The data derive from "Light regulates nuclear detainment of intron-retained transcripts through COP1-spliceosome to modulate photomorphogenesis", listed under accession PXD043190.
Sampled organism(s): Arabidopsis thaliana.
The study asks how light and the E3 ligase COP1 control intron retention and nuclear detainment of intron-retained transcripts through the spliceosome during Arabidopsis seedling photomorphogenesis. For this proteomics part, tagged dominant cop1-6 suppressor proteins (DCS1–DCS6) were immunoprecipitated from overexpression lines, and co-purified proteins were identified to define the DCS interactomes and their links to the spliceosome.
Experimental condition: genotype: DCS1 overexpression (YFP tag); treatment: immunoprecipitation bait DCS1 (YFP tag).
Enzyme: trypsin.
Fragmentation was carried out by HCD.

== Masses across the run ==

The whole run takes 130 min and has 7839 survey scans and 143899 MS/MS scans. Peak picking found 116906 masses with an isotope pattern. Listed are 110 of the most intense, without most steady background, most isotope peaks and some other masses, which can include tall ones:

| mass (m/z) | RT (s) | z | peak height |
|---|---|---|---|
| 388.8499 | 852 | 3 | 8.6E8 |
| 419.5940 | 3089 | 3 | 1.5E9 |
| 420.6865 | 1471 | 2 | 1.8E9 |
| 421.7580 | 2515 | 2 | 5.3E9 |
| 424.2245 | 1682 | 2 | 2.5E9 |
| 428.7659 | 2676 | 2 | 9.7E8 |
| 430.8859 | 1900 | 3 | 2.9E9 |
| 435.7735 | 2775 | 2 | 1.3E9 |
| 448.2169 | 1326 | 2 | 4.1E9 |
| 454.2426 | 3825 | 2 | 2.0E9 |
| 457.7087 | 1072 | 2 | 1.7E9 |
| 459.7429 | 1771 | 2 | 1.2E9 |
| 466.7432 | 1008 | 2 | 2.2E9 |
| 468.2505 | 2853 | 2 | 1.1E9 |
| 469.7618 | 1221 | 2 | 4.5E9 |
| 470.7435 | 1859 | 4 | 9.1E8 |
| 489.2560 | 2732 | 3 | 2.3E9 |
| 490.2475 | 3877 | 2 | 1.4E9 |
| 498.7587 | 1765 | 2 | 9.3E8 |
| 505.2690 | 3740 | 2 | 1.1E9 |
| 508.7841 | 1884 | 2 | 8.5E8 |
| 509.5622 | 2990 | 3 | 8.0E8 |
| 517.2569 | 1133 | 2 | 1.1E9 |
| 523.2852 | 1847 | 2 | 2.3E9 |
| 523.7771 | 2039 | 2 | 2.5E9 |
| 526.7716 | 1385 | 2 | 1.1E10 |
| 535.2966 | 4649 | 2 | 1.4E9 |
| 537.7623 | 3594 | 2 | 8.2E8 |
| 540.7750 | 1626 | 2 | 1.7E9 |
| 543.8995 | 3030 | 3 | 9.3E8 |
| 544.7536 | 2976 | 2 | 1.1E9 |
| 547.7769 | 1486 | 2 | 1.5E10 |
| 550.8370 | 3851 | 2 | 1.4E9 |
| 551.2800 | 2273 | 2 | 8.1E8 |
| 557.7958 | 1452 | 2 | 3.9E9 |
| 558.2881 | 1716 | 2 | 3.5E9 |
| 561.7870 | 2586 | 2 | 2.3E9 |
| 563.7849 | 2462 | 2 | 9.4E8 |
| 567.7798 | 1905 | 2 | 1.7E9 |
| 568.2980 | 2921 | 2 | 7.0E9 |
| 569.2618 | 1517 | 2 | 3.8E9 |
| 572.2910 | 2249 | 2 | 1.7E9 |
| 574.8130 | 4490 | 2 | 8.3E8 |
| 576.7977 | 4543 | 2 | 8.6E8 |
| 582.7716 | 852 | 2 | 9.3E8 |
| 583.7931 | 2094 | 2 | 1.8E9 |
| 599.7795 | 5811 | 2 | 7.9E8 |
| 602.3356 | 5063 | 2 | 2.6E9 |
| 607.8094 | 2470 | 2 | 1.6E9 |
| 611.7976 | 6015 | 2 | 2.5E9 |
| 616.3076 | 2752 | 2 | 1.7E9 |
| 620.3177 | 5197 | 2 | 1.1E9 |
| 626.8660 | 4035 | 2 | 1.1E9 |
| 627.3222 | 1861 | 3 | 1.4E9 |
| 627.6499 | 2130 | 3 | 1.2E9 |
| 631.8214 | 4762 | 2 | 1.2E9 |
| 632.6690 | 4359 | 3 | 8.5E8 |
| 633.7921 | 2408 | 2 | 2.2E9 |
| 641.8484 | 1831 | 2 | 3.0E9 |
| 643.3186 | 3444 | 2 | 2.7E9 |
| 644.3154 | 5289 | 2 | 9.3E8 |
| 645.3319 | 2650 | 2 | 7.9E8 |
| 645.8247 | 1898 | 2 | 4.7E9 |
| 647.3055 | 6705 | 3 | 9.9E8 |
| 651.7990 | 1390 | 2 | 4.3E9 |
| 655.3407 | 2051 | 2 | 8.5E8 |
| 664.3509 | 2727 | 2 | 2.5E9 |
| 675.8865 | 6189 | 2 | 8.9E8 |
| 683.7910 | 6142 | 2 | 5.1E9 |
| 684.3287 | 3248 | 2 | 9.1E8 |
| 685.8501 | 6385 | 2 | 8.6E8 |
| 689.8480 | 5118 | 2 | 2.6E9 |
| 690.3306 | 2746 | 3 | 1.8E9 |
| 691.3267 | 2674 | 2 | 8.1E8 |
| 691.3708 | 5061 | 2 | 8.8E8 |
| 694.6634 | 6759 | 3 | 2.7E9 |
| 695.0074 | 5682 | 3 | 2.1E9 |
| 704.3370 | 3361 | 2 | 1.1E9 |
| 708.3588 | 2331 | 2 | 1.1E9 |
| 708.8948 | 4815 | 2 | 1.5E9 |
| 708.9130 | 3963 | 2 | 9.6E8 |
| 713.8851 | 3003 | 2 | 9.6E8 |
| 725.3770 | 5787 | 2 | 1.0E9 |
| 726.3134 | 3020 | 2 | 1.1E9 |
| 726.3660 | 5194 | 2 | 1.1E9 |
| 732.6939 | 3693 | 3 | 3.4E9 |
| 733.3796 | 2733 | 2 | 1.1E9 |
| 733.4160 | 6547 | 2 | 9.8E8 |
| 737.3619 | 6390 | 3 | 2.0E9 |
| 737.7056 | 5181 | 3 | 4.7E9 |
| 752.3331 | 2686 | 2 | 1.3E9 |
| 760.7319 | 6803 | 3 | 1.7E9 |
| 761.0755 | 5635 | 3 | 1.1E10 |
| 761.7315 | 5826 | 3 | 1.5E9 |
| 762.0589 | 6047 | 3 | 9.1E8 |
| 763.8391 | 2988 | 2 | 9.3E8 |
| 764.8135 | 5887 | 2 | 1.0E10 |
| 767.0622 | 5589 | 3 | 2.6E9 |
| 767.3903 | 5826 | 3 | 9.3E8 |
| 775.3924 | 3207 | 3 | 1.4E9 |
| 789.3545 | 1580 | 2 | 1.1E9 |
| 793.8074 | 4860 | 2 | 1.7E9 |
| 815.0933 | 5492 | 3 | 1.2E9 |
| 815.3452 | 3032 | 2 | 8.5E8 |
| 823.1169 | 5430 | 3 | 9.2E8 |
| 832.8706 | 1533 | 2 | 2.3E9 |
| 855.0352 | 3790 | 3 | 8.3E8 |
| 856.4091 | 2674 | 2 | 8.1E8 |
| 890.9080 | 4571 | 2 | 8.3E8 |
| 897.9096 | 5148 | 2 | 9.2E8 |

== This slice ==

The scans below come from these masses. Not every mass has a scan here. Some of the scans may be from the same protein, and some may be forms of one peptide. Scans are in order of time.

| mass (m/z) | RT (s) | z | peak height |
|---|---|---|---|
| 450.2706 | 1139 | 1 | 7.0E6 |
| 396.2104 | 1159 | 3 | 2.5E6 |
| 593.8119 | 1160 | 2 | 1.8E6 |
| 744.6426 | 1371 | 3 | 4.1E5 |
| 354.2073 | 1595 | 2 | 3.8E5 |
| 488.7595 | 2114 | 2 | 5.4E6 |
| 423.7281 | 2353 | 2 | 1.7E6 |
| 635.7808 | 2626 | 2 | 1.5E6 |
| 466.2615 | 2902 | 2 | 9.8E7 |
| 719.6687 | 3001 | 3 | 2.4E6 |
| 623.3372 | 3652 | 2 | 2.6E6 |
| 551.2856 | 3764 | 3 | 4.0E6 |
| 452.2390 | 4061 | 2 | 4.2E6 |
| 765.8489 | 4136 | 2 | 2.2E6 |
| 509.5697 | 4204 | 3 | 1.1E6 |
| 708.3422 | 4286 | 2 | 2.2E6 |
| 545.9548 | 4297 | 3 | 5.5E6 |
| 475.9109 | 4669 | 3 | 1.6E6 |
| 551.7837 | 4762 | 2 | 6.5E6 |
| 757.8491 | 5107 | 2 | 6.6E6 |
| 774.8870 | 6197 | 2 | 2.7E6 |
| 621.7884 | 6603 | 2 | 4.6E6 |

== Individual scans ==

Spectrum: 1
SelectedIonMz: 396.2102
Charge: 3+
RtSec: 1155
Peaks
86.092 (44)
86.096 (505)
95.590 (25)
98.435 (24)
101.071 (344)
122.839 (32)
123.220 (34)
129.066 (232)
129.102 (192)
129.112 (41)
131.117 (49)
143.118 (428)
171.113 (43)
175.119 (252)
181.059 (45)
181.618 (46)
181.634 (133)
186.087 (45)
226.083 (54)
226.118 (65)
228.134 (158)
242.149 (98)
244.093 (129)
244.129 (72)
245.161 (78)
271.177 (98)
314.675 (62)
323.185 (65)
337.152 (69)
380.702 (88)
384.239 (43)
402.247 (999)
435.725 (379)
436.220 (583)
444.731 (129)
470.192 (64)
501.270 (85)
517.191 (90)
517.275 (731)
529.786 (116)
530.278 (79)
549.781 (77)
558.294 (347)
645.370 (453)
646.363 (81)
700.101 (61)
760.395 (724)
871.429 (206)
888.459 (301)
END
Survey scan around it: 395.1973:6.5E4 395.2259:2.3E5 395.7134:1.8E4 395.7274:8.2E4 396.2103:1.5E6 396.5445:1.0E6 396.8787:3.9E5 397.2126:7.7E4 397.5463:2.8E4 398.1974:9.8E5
Candidate: AGGLQDKDGGIR
ID confidence: 0.99
Peak annotations:
175.119: y_1
402.247: y_4
517.275: y_5
645.370: y_6
323.185: y_6^2
760.395: y_7
380.702: y_7^2
888.459: y_8
444.731: y_8^2
501.270: y_9^2
529.786: y_10^2
558.294: y_11^2
129.066: b_2
186.087: b_3
271.177: y_2-17
384.239: y_4-18
314.675: y_6-17^2
871.429: y_8-17
435.725: y_8-18^2
436.220: y_8-17^2
549.781: y_11-17^2
101.071: a_2
143.118: int. GL-28
171.113: int. GL
228.134: int. GGL
242.149: int. LQ
244.093: int. QD
244.129: int. DK
86.096: imm L/I
129.112: imm R

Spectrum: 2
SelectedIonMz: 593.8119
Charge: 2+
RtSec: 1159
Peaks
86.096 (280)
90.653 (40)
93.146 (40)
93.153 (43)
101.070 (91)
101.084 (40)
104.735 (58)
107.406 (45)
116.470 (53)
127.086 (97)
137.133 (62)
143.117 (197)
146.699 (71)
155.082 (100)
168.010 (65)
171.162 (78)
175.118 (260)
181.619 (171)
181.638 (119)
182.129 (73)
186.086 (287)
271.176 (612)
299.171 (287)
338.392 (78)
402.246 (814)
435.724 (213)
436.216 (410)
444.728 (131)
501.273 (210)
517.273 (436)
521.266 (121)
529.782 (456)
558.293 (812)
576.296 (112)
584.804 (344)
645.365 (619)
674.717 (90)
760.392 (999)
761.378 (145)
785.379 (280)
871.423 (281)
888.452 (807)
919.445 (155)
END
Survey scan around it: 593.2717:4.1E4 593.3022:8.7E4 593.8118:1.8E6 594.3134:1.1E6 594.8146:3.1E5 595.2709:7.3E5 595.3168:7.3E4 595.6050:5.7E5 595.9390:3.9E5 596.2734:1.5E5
The same neutral mass as scan 1, at another charge and at about the same time. The peaks in common include that scan's y_5, y_6, y_7, y_8, y_8^2, y_9^2, y_10^2 and y_11^2.
Candidate: AGGLQDKDGGIR
ID confidence: 0.99
Peak annotations:
175.118: y_1
402.246: y_4
517.273: y_5
645.365: y_6
760.392: y_7
888.452: y_8
444.728: y_8^2
501.273: y_9^2
529.782: y_10^2
558.293: y_11^2
186.086: b_3
299.171: b_4
785.379: b_8
271.176: y_2-17
871.423: y_8-17
435.724: y_8-18^2
436.216: y_8-17^2
521.266: y_10-17^2
101.070: a_2
584.804: parent-18^2
86.096: imm L/I

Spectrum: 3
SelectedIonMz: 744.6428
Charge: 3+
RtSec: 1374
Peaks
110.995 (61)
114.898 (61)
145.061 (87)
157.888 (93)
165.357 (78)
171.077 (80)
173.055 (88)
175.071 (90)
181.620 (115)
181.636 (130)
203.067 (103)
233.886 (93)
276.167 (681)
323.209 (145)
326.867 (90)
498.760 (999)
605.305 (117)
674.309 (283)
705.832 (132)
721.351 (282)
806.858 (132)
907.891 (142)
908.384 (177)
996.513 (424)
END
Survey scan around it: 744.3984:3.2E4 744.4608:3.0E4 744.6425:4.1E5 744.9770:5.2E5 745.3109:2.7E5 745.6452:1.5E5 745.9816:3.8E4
Candidate: SGDGTSDSDSDPDPPKPEGDTR
ID confidence: 0.90
Peak annotations:
276.167: y_2
674.309: y_6
996.513: y_9
498.760: y_9^2
705.832: y_13^2
806.858: y_15^2
907.891: y_17^2
145.061: b_2
173.055: int. GD
175.071: int. SD-28
203.067: int. SD
323.209: int. PPK

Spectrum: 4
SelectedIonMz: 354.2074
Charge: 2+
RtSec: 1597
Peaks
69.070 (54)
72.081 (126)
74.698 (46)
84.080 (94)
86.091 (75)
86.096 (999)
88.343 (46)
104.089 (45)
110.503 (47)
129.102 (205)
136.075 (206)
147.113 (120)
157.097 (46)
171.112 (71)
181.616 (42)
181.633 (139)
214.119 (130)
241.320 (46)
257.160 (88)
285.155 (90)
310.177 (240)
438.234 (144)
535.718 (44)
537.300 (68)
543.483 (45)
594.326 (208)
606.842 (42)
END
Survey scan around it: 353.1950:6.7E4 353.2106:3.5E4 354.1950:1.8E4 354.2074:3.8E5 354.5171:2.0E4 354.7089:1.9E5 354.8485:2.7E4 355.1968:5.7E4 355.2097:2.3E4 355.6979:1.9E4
Candidate: IGVGAYK
ID confidence: 0.98
Peak annotations:
147.113: y_1
310.177: y_2
438.234: y_4
537.300: y_5
594.326: y_6
171.112: b_2
129.102: y_1-18
157.097: int. GV
214.119: int. GVG
285.155: int. GVGA
72.081: imm V
84.080: imm K-17
86.096: imm L/I
136.075: imm Y

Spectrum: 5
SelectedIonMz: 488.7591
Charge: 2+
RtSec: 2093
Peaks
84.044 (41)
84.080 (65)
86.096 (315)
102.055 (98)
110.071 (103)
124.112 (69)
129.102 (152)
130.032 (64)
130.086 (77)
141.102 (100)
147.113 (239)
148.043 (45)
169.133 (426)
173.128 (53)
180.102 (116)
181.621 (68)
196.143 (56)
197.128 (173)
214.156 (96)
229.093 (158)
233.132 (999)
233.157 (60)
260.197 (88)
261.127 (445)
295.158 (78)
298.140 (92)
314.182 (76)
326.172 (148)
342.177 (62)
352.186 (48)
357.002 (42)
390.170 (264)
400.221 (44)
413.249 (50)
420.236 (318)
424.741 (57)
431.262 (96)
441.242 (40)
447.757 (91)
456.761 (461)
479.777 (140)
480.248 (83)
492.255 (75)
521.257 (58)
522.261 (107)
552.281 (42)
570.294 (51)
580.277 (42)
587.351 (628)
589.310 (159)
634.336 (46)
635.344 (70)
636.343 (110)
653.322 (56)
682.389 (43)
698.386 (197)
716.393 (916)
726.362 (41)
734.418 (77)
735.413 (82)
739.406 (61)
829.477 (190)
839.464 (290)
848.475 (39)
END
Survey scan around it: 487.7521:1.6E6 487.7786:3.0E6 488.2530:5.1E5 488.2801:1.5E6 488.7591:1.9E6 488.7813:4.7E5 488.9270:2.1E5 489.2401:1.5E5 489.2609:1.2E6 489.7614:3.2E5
Candidate: M[+15.9949]LEVGGNIK
ID confidence: 0.99
Peak annotations:
147.113: y_1
260.197: y_2
431.262: y_4
587.351: y_6
716.393: y_7
829.477: y_8
261.127: b_2
390.170: b_3
129.102: y_1-18
130.086: y_1-17
413.249: y_4-18
698.386: y_7-18
197.128: b_2-64
326.172: b_3-64
653.322: b_7-64
233.132: a_2
456.761: parent-64^2
480.248: parent-17^2
229.093: int. GGN
342.177: int. GGNI
84.044: imm E-18
84.080: imm K-17
86.096: imm L/I
102.055: imm E

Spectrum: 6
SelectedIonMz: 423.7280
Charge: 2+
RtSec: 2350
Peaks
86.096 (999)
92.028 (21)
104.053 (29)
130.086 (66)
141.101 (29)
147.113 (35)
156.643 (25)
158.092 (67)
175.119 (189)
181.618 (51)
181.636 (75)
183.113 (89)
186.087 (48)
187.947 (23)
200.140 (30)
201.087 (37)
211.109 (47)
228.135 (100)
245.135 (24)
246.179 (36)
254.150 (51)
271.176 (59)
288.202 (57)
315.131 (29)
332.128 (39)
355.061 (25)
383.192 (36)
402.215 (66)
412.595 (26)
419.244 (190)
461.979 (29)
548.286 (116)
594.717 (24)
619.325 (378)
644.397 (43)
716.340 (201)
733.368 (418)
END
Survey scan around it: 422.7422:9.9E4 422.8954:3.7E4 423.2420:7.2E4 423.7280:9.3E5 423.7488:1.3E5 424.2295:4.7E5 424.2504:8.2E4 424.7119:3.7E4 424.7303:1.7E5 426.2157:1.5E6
Candidate: INAEMLR
ID confidence: 0.99
Peak annotations:
175.119: y_1
288.202: y_2
419.244: y_3
548.286: y_4
619.325: y_5
733.368: y_6
228.135: b_2
158.092: y_1-17
402.215: y_3-17
716.340: y_6-17
211.109: b_2-17
200.140: a_2
271.176: a_3
186.087: int. NA
201.087: int. AE
315.131: int. NAE
332.128: int. AEM
86.096: imm L/I
104.053: imm M

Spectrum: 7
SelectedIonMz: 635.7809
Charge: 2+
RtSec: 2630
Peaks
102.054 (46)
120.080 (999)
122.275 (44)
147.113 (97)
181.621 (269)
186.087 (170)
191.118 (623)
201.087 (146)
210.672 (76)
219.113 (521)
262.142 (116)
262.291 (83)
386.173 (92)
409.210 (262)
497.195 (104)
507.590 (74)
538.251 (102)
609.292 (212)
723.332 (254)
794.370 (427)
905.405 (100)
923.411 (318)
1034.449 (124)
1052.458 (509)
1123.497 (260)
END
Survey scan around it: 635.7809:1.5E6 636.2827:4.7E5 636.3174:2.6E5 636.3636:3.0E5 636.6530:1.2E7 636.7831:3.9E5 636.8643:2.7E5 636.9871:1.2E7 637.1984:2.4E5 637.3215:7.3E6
Candidate: FAEEANAEFDK
ID confidence: 0.99
Peak annotations:
147.113: y_1
262.142: y_2
409.210: y_3
538.251: y_4
609.292: y_5
723.332: y_6
794.370: y_7
923.411: y_8
1052.458: y_9
1123.497: y_10
219.113: b_2
905.405: y_8-18
1034.449: y_9-18
191.118: a_2
186.087: int. AN
201.087: int. AE
102.054: imm E
120.080: imm F

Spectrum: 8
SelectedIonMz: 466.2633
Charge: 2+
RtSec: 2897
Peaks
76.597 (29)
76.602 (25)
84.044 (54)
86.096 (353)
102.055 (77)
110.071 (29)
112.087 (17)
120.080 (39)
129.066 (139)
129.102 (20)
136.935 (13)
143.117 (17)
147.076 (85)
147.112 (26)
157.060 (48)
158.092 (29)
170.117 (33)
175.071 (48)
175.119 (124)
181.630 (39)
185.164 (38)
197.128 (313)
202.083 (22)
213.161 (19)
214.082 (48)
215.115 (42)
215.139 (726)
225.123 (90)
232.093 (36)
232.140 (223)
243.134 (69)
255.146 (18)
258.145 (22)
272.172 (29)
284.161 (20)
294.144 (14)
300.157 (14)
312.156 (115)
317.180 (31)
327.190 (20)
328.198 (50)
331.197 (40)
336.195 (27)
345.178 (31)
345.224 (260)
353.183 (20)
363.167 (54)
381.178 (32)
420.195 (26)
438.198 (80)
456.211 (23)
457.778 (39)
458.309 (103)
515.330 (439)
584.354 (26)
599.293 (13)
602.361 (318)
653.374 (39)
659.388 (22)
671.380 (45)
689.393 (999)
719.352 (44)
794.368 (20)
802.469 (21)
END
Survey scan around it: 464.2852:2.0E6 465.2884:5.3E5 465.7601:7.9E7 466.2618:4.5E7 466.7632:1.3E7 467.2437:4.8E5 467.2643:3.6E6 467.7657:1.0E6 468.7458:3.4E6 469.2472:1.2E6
Candidate: EISSGLLGR
ID confidence: 0.99
Peak annotations:
175.119: y_1
232.140: y_2
345.224: y_3
458.309: y_4
515.330: y_5
602.361: y_6
689.393: y_7
802.469: y_8
243.134: b_2
158.092: y_1-17
215.115: y_2-17
328.198: y_3-17
584.354: y_6-18
671.380: y_7-18
336.195: y_7-18^2
225.123: b_2-18
312.156: b_3-18
456.211: b_5-18
102.055: a_1
215.139: a_2
147.076: int. SS-28
157.060: int. SS-18
175.071: int. SS
214.082: int. SSG-18
232.093: int. SSG
258.145: int. SGL
345.178: int. ISSG
84.044: imm E-18
86.096: imm L/I
112.087: imm R-17

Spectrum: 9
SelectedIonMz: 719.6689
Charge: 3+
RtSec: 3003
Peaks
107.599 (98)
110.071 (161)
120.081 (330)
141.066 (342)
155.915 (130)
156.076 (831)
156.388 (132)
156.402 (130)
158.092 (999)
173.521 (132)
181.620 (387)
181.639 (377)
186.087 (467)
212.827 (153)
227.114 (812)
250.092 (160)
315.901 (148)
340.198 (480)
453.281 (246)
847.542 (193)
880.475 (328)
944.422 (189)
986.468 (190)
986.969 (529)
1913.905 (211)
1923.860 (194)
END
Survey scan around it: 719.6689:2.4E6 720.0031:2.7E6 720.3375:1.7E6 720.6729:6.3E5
Candidate: NATEERDQFGEANNQIIAH
ID confidence: 0.90
Peak annotations:
156.076: y_1
227.114: y_2
340.198: y_3
453.281: y_4
880.475: y_8
986.468: y_17^2
186.087: b_2
158.092: a_2
110.071: imm H
120.081: imm F

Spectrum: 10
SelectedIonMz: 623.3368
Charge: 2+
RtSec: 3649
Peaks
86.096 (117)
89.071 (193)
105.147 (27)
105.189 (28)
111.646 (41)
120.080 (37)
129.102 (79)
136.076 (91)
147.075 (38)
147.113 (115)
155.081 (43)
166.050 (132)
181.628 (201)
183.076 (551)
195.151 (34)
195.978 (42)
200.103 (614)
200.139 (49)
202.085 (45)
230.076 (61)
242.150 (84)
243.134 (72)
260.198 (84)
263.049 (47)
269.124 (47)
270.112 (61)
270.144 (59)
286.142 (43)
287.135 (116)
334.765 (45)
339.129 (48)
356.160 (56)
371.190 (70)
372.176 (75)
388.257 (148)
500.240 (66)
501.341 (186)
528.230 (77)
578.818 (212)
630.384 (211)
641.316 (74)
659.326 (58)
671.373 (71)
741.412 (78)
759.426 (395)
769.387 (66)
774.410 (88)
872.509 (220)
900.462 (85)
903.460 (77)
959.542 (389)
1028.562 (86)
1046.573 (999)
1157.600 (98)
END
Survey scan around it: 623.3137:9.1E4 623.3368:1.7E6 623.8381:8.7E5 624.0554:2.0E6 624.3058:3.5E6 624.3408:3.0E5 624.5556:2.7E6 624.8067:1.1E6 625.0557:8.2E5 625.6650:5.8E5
Candidate: AQSSLEELQLK
ID confidence: 0.99
Peak annotations:
147.113: y_1
260.198: y_2
388.257: y_3
501.341: y_4
630.384: y_5
759.426: y_6
872.509: y_7
959.542: y_8
1046.573: y_9
200.103: b_2
287.135: b_3
129.102: y_1-18
741.412: y_6-18
1028.562: y_9-18
1157.600: y_10-17
578.818: y_10-18^2
183.076: b_2-17
269.124: b_3-18
270.112: b_3-17
356.160: b_4-18
242.150: int. LQ
243.134: int. LE
371.190: int. ELQ
372.176: int. LEE
86.096: imm L/I

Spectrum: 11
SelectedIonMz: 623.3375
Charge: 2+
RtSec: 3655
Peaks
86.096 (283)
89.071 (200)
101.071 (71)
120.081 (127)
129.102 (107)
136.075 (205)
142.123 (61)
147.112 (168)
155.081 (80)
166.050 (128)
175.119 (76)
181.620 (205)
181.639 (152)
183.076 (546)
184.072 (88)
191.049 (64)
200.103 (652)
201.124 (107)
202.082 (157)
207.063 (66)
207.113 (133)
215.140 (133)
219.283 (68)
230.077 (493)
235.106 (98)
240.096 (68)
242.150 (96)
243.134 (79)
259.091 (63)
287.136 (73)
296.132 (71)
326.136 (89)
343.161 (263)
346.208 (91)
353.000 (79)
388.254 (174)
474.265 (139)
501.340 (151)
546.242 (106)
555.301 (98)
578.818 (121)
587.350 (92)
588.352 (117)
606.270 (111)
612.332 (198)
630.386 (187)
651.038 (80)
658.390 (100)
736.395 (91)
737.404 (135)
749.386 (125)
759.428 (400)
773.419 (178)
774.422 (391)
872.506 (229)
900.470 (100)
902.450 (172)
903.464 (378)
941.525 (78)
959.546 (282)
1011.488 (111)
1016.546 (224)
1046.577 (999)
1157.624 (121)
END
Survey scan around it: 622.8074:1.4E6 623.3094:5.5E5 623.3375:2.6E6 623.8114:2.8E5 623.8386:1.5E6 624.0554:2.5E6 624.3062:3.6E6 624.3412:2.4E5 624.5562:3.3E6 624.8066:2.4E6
The same precursor as scan 10 and at about the same time. The peaks in common include scan 10's y_1, y_3, y_4, y_5, y_6, y_7, y_8 and y_9.
Candidate: AQSSLEELQLK
ID confidence: 0.99
Peak annotations:
147.112: y_1
388.254: y_3
501.340: y_4
630.386: y_5
759.428: y_6
872.506: y_7
959.546: y_8
1046.577: y_9
200.103: b_2
287.136: b_3
129.102: y_1-18
941.525: y_8-18
1157.624: y_10-17
578.818: y_10-18^2
183.076: b_2-17
201.124: int. SL
215.140: int. LE-28
242.150: int. LQ
243.134: int. LE
259.091: int. EE
86.096: imm L/I
101.071: imm Q

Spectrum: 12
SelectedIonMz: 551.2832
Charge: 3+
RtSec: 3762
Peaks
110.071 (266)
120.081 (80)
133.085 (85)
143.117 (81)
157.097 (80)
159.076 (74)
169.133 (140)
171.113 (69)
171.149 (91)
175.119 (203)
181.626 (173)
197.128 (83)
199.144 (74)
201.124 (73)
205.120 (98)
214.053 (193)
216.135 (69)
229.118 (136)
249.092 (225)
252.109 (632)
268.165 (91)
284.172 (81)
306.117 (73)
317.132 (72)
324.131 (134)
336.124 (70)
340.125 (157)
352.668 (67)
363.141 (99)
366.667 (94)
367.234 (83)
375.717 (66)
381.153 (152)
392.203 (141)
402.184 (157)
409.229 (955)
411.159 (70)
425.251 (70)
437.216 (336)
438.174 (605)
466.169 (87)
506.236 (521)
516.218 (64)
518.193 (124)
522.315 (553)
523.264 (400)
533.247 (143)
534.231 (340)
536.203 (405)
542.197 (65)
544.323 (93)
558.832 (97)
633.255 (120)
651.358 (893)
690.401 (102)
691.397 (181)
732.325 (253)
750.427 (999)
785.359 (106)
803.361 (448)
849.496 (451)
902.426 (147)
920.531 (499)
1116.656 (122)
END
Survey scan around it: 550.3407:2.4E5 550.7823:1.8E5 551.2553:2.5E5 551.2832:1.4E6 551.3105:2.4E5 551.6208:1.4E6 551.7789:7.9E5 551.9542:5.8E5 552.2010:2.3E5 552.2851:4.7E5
Candidate: TM[+15.9949]SAEPVAVVELPHR
ID confidence: 0.90
Peak annotations:
175.119: y_1
409.229: y_3
205.120: y_3^2
522.315: y_4
651.358: y_5
750.427: y_6
375.717: y_6^2
849.496: y_7
425.251: y_7^2
920.531: y_8
1116.656: y_10
558.832: y_10^2
249.092: b_2
336.124: b_3
536.203: b_5
633.255: b_6
732.325: b_7
803.361: b_8
902.426: b_9
392.203: y_3-17
518.193: b_5-18
785.359: b_8-18
143.117: int. VA-28
159.076: int. SA
169.133: int. PV-28
171.113: int. VA
171.149: int. VV-28
197.128: int. PV
199.144: int. VV
201.124: int. VE-28
229.118: int. VE
268.165: int. PVA
367.234: int. PVAV
110.071: imm H

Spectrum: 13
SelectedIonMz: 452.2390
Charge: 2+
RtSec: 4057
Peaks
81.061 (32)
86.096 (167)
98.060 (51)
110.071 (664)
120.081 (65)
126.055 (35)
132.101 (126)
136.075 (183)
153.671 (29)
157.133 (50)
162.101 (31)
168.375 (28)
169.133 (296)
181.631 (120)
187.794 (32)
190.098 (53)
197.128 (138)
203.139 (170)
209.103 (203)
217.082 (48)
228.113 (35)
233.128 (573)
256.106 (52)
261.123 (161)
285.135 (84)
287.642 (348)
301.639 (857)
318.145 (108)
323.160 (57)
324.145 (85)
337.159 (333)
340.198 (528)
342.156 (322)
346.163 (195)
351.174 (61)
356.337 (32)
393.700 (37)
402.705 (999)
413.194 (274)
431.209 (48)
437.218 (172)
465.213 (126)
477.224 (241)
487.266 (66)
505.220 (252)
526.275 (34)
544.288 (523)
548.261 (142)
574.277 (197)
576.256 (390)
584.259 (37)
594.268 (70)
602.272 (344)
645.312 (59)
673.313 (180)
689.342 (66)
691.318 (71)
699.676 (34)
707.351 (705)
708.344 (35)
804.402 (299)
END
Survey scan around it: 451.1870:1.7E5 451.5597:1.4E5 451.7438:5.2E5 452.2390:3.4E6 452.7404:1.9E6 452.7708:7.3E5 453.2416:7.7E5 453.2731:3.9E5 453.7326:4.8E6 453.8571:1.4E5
Candidate: VPYGFHAL
ID confidence: 0.99
Peak annotations:
132.101: y_1
203.139: y_2
340.198: y_3
487.266: y_4
544.288: y_5
707.351: y_6
804.402: y_7
402.705: y_7^2
197.128: b_2
351.174: b_6^2
169.133: a_2
209.103: int. HA
233.128: int. PY-28
261.123: int. PY
285.135: int. FH
318.145: int. PYG
342.156: int. GFH
413.194: int. GFHA
465.213: int. PYGF
505.220: int. YGFH
602.272: int. PYGFH
673.313: int. PYGFHA
86.096: imm L/I
110.071: imm H
120.081: imm F
136.075: imm Y

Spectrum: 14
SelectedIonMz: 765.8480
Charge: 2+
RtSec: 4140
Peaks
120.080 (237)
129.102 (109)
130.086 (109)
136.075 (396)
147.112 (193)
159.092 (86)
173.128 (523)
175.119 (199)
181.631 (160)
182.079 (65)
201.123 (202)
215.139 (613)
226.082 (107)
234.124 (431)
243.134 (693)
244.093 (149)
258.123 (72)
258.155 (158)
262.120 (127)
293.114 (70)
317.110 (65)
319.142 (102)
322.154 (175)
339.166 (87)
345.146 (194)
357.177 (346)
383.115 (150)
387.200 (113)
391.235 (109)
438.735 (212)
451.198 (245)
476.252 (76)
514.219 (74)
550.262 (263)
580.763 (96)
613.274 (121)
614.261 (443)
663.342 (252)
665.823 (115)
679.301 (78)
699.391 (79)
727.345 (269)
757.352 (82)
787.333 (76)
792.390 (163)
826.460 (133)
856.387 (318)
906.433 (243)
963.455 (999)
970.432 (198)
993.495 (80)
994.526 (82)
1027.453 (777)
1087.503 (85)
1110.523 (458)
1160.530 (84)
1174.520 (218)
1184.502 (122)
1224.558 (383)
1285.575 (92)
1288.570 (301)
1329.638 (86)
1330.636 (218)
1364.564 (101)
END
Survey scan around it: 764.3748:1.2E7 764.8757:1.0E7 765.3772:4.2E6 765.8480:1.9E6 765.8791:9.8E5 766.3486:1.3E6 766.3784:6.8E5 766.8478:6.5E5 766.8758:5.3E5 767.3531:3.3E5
Candidate: LENFGNELYEM[+15.9949]R
ID confidence: 0.99
Peak annotations:
175.119: y_1
322.154: y_2
451.198: y_3
614.261: y_4
727.345: y_5
856.387: y_6
970.432: y_7
1027.453: y_8
1174.520: y_9
1288.570: y_10
243.134: b_2
357.177: b_3
258.155: y_2-64
387.200: y_3-64
550.262: y_4-64
663.342: y_5-64
792.390: y_6-64
906.433: y_7-64
963.455: y_8-64
1110.523: y_9-64
1224.558: y_10-64
339.166: b_3-18
787.333: b_7-17
215.139: a_2
226.082: int. EN-18
234.124: int. NF-28
244.093: int. EN
262.120: int. NF
293.114: int. YE
319.142: int. NFG
120.080: imm F
136.075: imm Y

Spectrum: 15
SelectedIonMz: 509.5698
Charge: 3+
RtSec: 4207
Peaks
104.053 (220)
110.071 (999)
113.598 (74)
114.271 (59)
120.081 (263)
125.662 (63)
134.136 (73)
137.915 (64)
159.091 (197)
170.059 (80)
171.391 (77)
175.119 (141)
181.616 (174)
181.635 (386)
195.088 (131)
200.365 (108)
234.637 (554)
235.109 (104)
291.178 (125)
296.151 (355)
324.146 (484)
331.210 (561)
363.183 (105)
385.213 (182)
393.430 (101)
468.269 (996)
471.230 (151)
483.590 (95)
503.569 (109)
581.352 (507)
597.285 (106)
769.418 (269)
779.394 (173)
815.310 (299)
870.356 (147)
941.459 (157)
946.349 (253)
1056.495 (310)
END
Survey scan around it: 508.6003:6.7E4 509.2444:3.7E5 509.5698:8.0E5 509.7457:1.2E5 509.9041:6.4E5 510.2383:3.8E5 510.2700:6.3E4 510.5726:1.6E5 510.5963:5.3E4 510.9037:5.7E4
Candidate: HWFDGDGMIHGVR
ID confidence: 0.99
Peak annotations:
175.119: y_1
331.210: y_3
468.269: y_4
234.637: y_4^2
581.352: y_5
291.178: y_5^2
769.418: y_7
385.213: y_7^2
941.459: y_9
471.230: y_9^2
1056.495: y_10
324.146: b_2
815.310: b_7
946.349: b_8
296.151: a_2
503.569: parent-18^3
195.088: int. HG
104.053: imm M
110.071: imm H
120.081: imm F
159.091: imm W

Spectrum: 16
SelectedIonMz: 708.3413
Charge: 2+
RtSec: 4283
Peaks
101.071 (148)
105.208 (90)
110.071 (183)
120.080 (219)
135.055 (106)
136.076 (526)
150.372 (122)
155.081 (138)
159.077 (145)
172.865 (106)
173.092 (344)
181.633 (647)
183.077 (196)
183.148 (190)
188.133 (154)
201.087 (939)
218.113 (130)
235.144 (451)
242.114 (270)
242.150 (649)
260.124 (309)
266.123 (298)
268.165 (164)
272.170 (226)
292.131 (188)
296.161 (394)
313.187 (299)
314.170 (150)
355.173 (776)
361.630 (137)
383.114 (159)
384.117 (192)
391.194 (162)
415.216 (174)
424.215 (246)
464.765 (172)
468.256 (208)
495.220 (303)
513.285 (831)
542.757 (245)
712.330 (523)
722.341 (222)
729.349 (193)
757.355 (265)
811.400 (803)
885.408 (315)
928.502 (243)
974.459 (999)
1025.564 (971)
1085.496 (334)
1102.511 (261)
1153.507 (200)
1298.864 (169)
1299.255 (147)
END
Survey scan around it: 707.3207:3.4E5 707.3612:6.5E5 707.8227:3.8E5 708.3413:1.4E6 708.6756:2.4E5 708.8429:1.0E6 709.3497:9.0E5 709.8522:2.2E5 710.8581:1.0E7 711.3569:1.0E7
Candidate: EALQYVDELHQA
ID confidence: 0.99
Peak annotations:
218.113: y_2
355.173: y_3
468.256: y_4
712.330: y_6
811.400: y_7
974.459: y_8
1102.511: y_9
201.087: b_2
314.170: b_3
1085.496: y_9-17
542.757: y_9-18^2
183.077: b_2-18
296.161: b_3-18
424.215: b_4-18
173.092: a_2
242.150: int. LQ
266.123: int. HQ
292.131: int. QY
313.187: int. ALQ
495.220: int. DELH
101.071: imm Q
110.071: imm H
136.076: imm Y

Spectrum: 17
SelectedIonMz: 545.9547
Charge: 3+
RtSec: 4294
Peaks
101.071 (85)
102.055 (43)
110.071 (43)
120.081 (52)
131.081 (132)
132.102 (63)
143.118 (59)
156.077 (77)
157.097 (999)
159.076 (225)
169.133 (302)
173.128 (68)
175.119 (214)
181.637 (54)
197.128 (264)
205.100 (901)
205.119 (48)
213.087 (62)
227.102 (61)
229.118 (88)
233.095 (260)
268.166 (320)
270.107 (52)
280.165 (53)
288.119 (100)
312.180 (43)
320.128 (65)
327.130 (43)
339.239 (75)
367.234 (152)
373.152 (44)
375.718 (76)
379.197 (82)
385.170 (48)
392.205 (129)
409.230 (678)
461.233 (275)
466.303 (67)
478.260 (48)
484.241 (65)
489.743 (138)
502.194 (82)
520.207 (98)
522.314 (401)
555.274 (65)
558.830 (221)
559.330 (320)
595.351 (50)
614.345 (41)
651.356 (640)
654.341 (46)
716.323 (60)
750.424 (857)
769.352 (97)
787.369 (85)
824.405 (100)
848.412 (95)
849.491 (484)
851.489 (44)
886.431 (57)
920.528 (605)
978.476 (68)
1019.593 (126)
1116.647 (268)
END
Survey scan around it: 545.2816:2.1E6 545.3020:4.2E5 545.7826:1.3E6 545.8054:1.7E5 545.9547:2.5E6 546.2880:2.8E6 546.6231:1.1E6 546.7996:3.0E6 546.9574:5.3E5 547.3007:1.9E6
Compared with scan 12, the neutral mass is about 15.99 Da lighter. Shared peaks include scan 12's y_4, y_5, y_6, y_6^2, y_7, y_8, y_10 and y_10^2. Shifted by that mass: that scan's b_5 to 520.207, b_7 to 716.323, b_8 to 787.369, b_9 to 886.431.
Candidate: TMSAEPVAVVELPHR
ID confidence: 0.99
Peak annotations:
175.119: y_1
312.180: y_2
409.230: y_3
205.119: y_3^2
522.314: y_4
651.356: y_5
750.424: y_6
375.718: y_6^2
849.491: y_7
920.528: y_8
1019.593: y_9
1116.647: y_10
558.830: y_10^2
233.095: b_2
320.128: b_3
520.207: b_5
716.323: b_7
787.369: b_8
886.431: b_9
392.205: y_3-17
614.345: y_11-18^2
373.152: b_4-18
502.194: b_5-18
769.352: b_8-18
205.100: a_2
131.081: int. SA-28
159.076: int. SA
169.133: int. PV-28
197.128: int. PV
227.102: int. EP
229.118: int. VE
268.166: int. PVA
270.107: int. SAE-18
288.119: int. SAE
367.234: int. PVAV
385.170: int. SAEP
466.303: int. PVAVV
102.055: imm E
110.071: imm H

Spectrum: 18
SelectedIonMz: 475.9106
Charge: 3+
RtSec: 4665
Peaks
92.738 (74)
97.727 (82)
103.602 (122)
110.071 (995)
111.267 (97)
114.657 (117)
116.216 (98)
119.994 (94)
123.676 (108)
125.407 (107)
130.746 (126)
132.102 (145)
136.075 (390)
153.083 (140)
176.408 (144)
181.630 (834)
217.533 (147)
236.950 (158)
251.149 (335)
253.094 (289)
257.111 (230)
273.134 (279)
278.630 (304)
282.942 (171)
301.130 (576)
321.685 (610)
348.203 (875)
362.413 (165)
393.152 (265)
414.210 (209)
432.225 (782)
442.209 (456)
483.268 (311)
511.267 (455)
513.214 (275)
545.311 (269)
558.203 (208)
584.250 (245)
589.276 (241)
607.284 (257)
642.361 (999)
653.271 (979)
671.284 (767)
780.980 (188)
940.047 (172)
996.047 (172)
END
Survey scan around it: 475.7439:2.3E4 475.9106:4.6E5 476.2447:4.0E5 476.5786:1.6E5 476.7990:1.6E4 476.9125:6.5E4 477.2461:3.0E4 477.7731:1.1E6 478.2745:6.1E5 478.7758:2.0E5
Candidate: LM[+15.9949]HDASLPLHYL
ID confidence: 0.90
Other contenders: LMH[+15.9949]DASLPLHYL (0.05)
These differ only in where the modification sits.
Peak annotations (top candidate):
132.102: y_1
432.225: y_3
545.311: y_4
642.361: y_5
321.685: y_5^2
513.214: b_4
257.111: b_4^2
584.250: b_5
671.284: b_6
607.284: b_6-64
653.271: b_6-18
251.149: int. LH
253.094: int. HD
273.134: int. HY-28
301.130: int. HY
348.203: int. PLH
511.267: int. PLHY
110.071: imm H
136.075: imm Y

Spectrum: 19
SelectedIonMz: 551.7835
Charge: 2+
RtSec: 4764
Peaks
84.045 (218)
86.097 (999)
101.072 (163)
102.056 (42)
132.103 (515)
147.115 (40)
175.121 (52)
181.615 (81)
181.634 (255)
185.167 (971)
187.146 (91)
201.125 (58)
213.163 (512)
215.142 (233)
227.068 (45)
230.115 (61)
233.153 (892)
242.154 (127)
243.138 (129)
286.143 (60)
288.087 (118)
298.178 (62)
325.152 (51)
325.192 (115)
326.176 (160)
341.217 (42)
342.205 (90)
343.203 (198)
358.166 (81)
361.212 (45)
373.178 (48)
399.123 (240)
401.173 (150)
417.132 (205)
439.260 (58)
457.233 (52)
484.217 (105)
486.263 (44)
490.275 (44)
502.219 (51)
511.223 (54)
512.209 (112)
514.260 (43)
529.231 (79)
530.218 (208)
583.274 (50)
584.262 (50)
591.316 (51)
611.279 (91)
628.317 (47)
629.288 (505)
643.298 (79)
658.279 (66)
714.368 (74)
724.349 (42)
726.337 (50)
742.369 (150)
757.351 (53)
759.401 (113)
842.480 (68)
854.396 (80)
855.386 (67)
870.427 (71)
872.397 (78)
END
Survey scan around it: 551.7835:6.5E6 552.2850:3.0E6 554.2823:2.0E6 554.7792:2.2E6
Candidate: VLEDGDLQTL
ID confidence: 0.99
Peak annotations:
132.103: y_1
233.153: y_2
361.212: y_3
213.163: b_2
342.205: b_3
457.233: b_4
514.260: b_5
629.288: b_6
742.369: b_7
870.427: b_8
215.142: y_2-18
343.203: y_3-18
872.397: y_8-18
611.279: b_6-18
724.349: b_7-18
185.167: a_2
486.263: a_5
230.115: int. QT
242.154: int. LQ
243.138: int. LE
286.143: int. GDL
288.087: int. DGD
358.166: int. LED
401.173: int. DGDL
417.132: int. EDGD
84.045: imm E-18
86.097: imm L/I
101.072: imm Q
102.056: imm E

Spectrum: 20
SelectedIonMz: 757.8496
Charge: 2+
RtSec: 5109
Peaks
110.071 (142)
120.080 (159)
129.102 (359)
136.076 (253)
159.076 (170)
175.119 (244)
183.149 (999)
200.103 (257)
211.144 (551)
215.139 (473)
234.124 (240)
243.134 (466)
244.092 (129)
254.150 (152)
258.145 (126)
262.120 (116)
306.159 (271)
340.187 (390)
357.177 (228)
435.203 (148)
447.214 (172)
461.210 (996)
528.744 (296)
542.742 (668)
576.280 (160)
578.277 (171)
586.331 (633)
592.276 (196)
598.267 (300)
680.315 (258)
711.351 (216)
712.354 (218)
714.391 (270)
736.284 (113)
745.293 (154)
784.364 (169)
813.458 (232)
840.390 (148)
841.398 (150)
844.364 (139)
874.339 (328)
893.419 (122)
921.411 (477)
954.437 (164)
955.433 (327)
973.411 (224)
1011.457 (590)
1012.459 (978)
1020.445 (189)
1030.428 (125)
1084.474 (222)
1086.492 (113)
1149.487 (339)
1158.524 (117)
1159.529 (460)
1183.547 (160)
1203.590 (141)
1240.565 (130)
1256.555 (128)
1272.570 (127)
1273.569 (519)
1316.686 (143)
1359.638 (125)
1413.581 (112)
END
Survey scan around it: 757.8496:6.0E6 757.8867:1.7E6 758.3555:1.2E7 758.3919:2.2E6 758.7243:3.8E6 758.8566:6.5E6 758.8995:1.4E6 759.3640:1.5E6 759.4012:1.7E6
Relative to scan 14, this peptide measures about 16.00 Da lighter. Recurring here: scan 14's b_2, b_3 and y_1. Moved by the same mass: scan 14's y_2 to 306.159, y_3 to 435.203, y_4 to 598.267, y_5 to 711.351, y_6 to 840.390.
Candidate: LENFGNELYEMR
ID confidence: 0.99
Peak annotations:
175.119: y_1
306.159: y_2
435.203: y_3
598.267: y_4
711.351: y_5
840.390: y_6
954.437: y_7
1011.457: y_8
1158.524: y_9
1272.570: y_10
243.134: b_2
357.177: b_3
215.139: a_2
120.080: imm F
136.076: imm Y
841.398: y_6 iso1

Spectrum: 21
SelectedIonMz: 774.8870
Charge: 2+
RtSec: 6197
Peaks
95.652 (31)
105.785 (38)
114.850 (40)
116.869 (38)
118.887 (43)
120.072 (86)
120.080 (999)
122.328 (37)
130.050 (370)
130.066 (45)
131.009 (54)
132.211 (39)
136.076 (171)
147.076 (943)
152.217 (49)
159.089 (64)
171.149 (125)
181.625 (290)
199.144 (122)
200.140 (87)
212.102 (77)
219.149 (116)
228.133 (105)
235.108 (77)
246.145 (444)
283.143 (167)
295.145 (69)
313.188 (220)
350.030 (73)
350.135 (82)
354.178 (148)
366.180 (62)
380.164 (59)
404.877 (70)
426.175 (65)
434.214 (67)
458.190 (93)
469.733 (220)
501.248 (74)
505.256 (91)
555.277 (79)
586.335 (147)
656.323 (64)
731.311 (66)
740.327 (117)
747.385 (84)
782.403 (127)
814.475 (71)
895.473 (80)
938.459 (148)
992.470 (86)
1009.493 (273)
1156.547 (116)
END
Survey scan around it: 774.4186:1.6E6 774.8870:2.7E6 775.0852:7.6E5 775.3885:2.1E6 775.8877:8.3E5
Candidate: VVNIDDPNAAFFVQ
ID confidence: 0.99
Peak annotations:
147.076: y_1
246.145: y_2
199.144: b_2
313.188: b_3
656.323: b_6
938.459: b_9
1009.493: b_10
130.050: y_1-17
228.133: y_2-18
992.470: b_10-17
171.149: a_2
212.102: int. PN
295.145: int. FF
354.178: int. PNAA
366.180: int. AFF
458.190: int. NIDD
501.248: int. PNAAF
120.080: imm F

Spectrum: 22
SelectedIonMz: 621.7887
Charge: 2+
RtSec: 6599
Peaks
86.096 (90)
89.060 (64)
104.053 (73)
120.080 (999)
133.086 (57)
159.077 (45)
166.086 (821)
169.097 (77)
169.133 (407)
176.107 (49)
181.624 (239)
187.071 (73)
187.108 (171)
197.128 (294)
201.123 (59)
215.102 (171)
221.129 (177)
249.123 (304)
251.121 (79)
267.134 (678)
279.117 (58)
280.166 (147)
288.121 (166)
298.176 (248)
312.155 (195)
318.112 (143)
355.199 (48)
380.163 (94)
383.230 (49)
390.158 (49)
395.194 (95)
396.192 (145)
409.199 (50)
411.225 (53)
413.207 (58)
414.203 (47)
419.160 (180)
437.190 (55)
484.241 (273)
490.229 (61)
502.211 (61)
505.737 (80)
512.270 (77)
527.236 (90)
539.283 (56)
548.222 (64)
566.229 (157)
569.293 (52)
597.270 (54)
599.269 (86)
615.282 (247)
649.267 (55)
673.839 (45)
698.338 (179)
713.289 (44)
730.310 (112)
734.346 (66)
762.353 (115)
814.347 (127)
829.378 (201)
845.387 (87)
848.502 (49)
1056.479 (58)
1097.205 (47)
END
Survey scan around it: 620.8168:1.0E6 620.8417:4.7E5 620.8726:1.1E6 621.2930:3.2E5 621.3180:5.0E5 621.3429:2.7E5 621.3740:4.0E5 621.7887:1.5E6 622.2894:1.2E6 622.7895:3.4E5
Candidate: VDPVTGEMFTF
ID confidence: 0.99
Peak annotations:
166.086: y_1
267.134: y_2
414.203: y_3
215.102: b_2
312.155: b_3
411.225: b_4
512.270: b_5
569.293: b_6
698.338: b_7
829.378: b_8
249.123: y_2-18
396.192: y_3-18
527.236: y_4-18
713.289: y_6-18
814.347: y_7-18
187.108: a_2
383.230: a_4
159.077: int. TG
169.133: int. PV-28
187.071: int. GE
197.128: int. PV
201.123: int. VT
251.121: int. MF-28
279.117: int. MF
280.166: int. PVT-18
288.121: int. TGE
298.176: int. PVT
318.112: int. GEM
355.199: int. PVTG
380.163: int. MFT
419.160: int. TGEM
484.241: int. PVTGE
615.282: int. PVTGEM
104.053: imm M
120.080: imm F

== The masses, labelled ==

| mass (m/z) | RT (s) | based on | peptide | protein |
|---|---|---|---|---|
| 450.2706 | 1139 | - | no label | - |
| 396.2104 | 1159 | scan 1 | AGGLQDKDGGIR | At2g37660 |
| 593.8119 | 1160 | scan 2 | AGGLQDKDGGIR | At2g37660 |
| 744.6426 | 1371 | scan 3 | SGDGTSDSDSDPDPPKPEGDTR | MZB10.8 |
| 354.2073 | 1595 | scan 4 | IGVGAYK | At5g13560 (Q8GY46) |
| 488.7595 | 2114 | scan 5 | M[+15.9949]LEVGGNIK | CCD1 |
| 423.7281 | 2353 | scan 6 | INAEMLR | At5g13560 (Q8GY46) |
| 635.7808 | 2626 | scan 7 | FAEEANAEFDK | MZB10.8 |
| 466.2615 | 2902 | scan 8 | EISSGLLGR | MURE |
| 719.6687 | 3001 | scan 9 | NATEERDQFGEANNQIIAH | At5g13560 (Q8GY46) |
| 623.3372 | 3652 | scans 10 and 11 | AQSSLEELQLK | XI-2 |
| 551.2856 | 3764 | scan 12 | TM[+15.9949]SAEPVAVVELPHR | CCD1 |
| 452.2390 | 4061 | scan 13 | VPYGFHAL | CCD1 |
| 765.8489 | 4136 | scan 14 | LENFGNELYEM[+15.9949]R | CCD1 |
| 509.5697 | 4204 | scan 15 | HWFDGDGMIHGVR | CCD1 |
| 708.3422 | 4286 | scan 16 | EALQYVDELHQA | MURE |
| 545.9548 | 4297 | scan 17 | TMSAEPVAVVELPHR | CCD1 |
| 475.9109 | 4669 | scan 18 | LM[+15.9949]HDASLPLHYL (site uncertain) | CCD1 |
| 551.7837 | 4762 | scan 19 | VLEDGDLQTL | CCD1 |
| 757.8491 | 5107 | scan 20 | LENFGNELYEMR | CCD1 |
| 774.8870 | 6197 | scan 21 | VVNIDDPNAAFFVQ | MURE |
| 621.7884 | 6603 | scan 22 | VDPVTGEMFTF | CCD1 |

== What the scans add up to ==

- Scans 3 and 7: 2 peptides of 8-amino-7-oxononanoate synthase (MZB10.8, Q9SS82). These scans cover residues 38-59 and 91-101 of its 258 residues.
- Scans 4, 6 and 9: 3 peptides of At5g13560 (At5g13560, Q8GY46). These scans cover residues 50-56, 221-227 and 385-403 of its 679 residues.
- Scans 5, 12, 13, 14, 15, 17, 18, 19, 20 and 22: 8 peptides of Carotenoid 9,10(9',10')-cleavage dioxygenase 1 (CCD1, O65572). These scans cover residues 37-48, 95-107, 197-206, 225-235, 370-381, 445-453 and 503-525 of its 538 residues.
- Scans 8, 16 and 21: 3 peptides of UDP-N-acetylmuramoyl-L-alanyl-D-glutamate--2,6-diaminopimelate ligase MurE homolog, chloroplastic (MURE, F4I3P9). These scans cover residues 479-492, 536-544 and 746-757 of its 772 residues.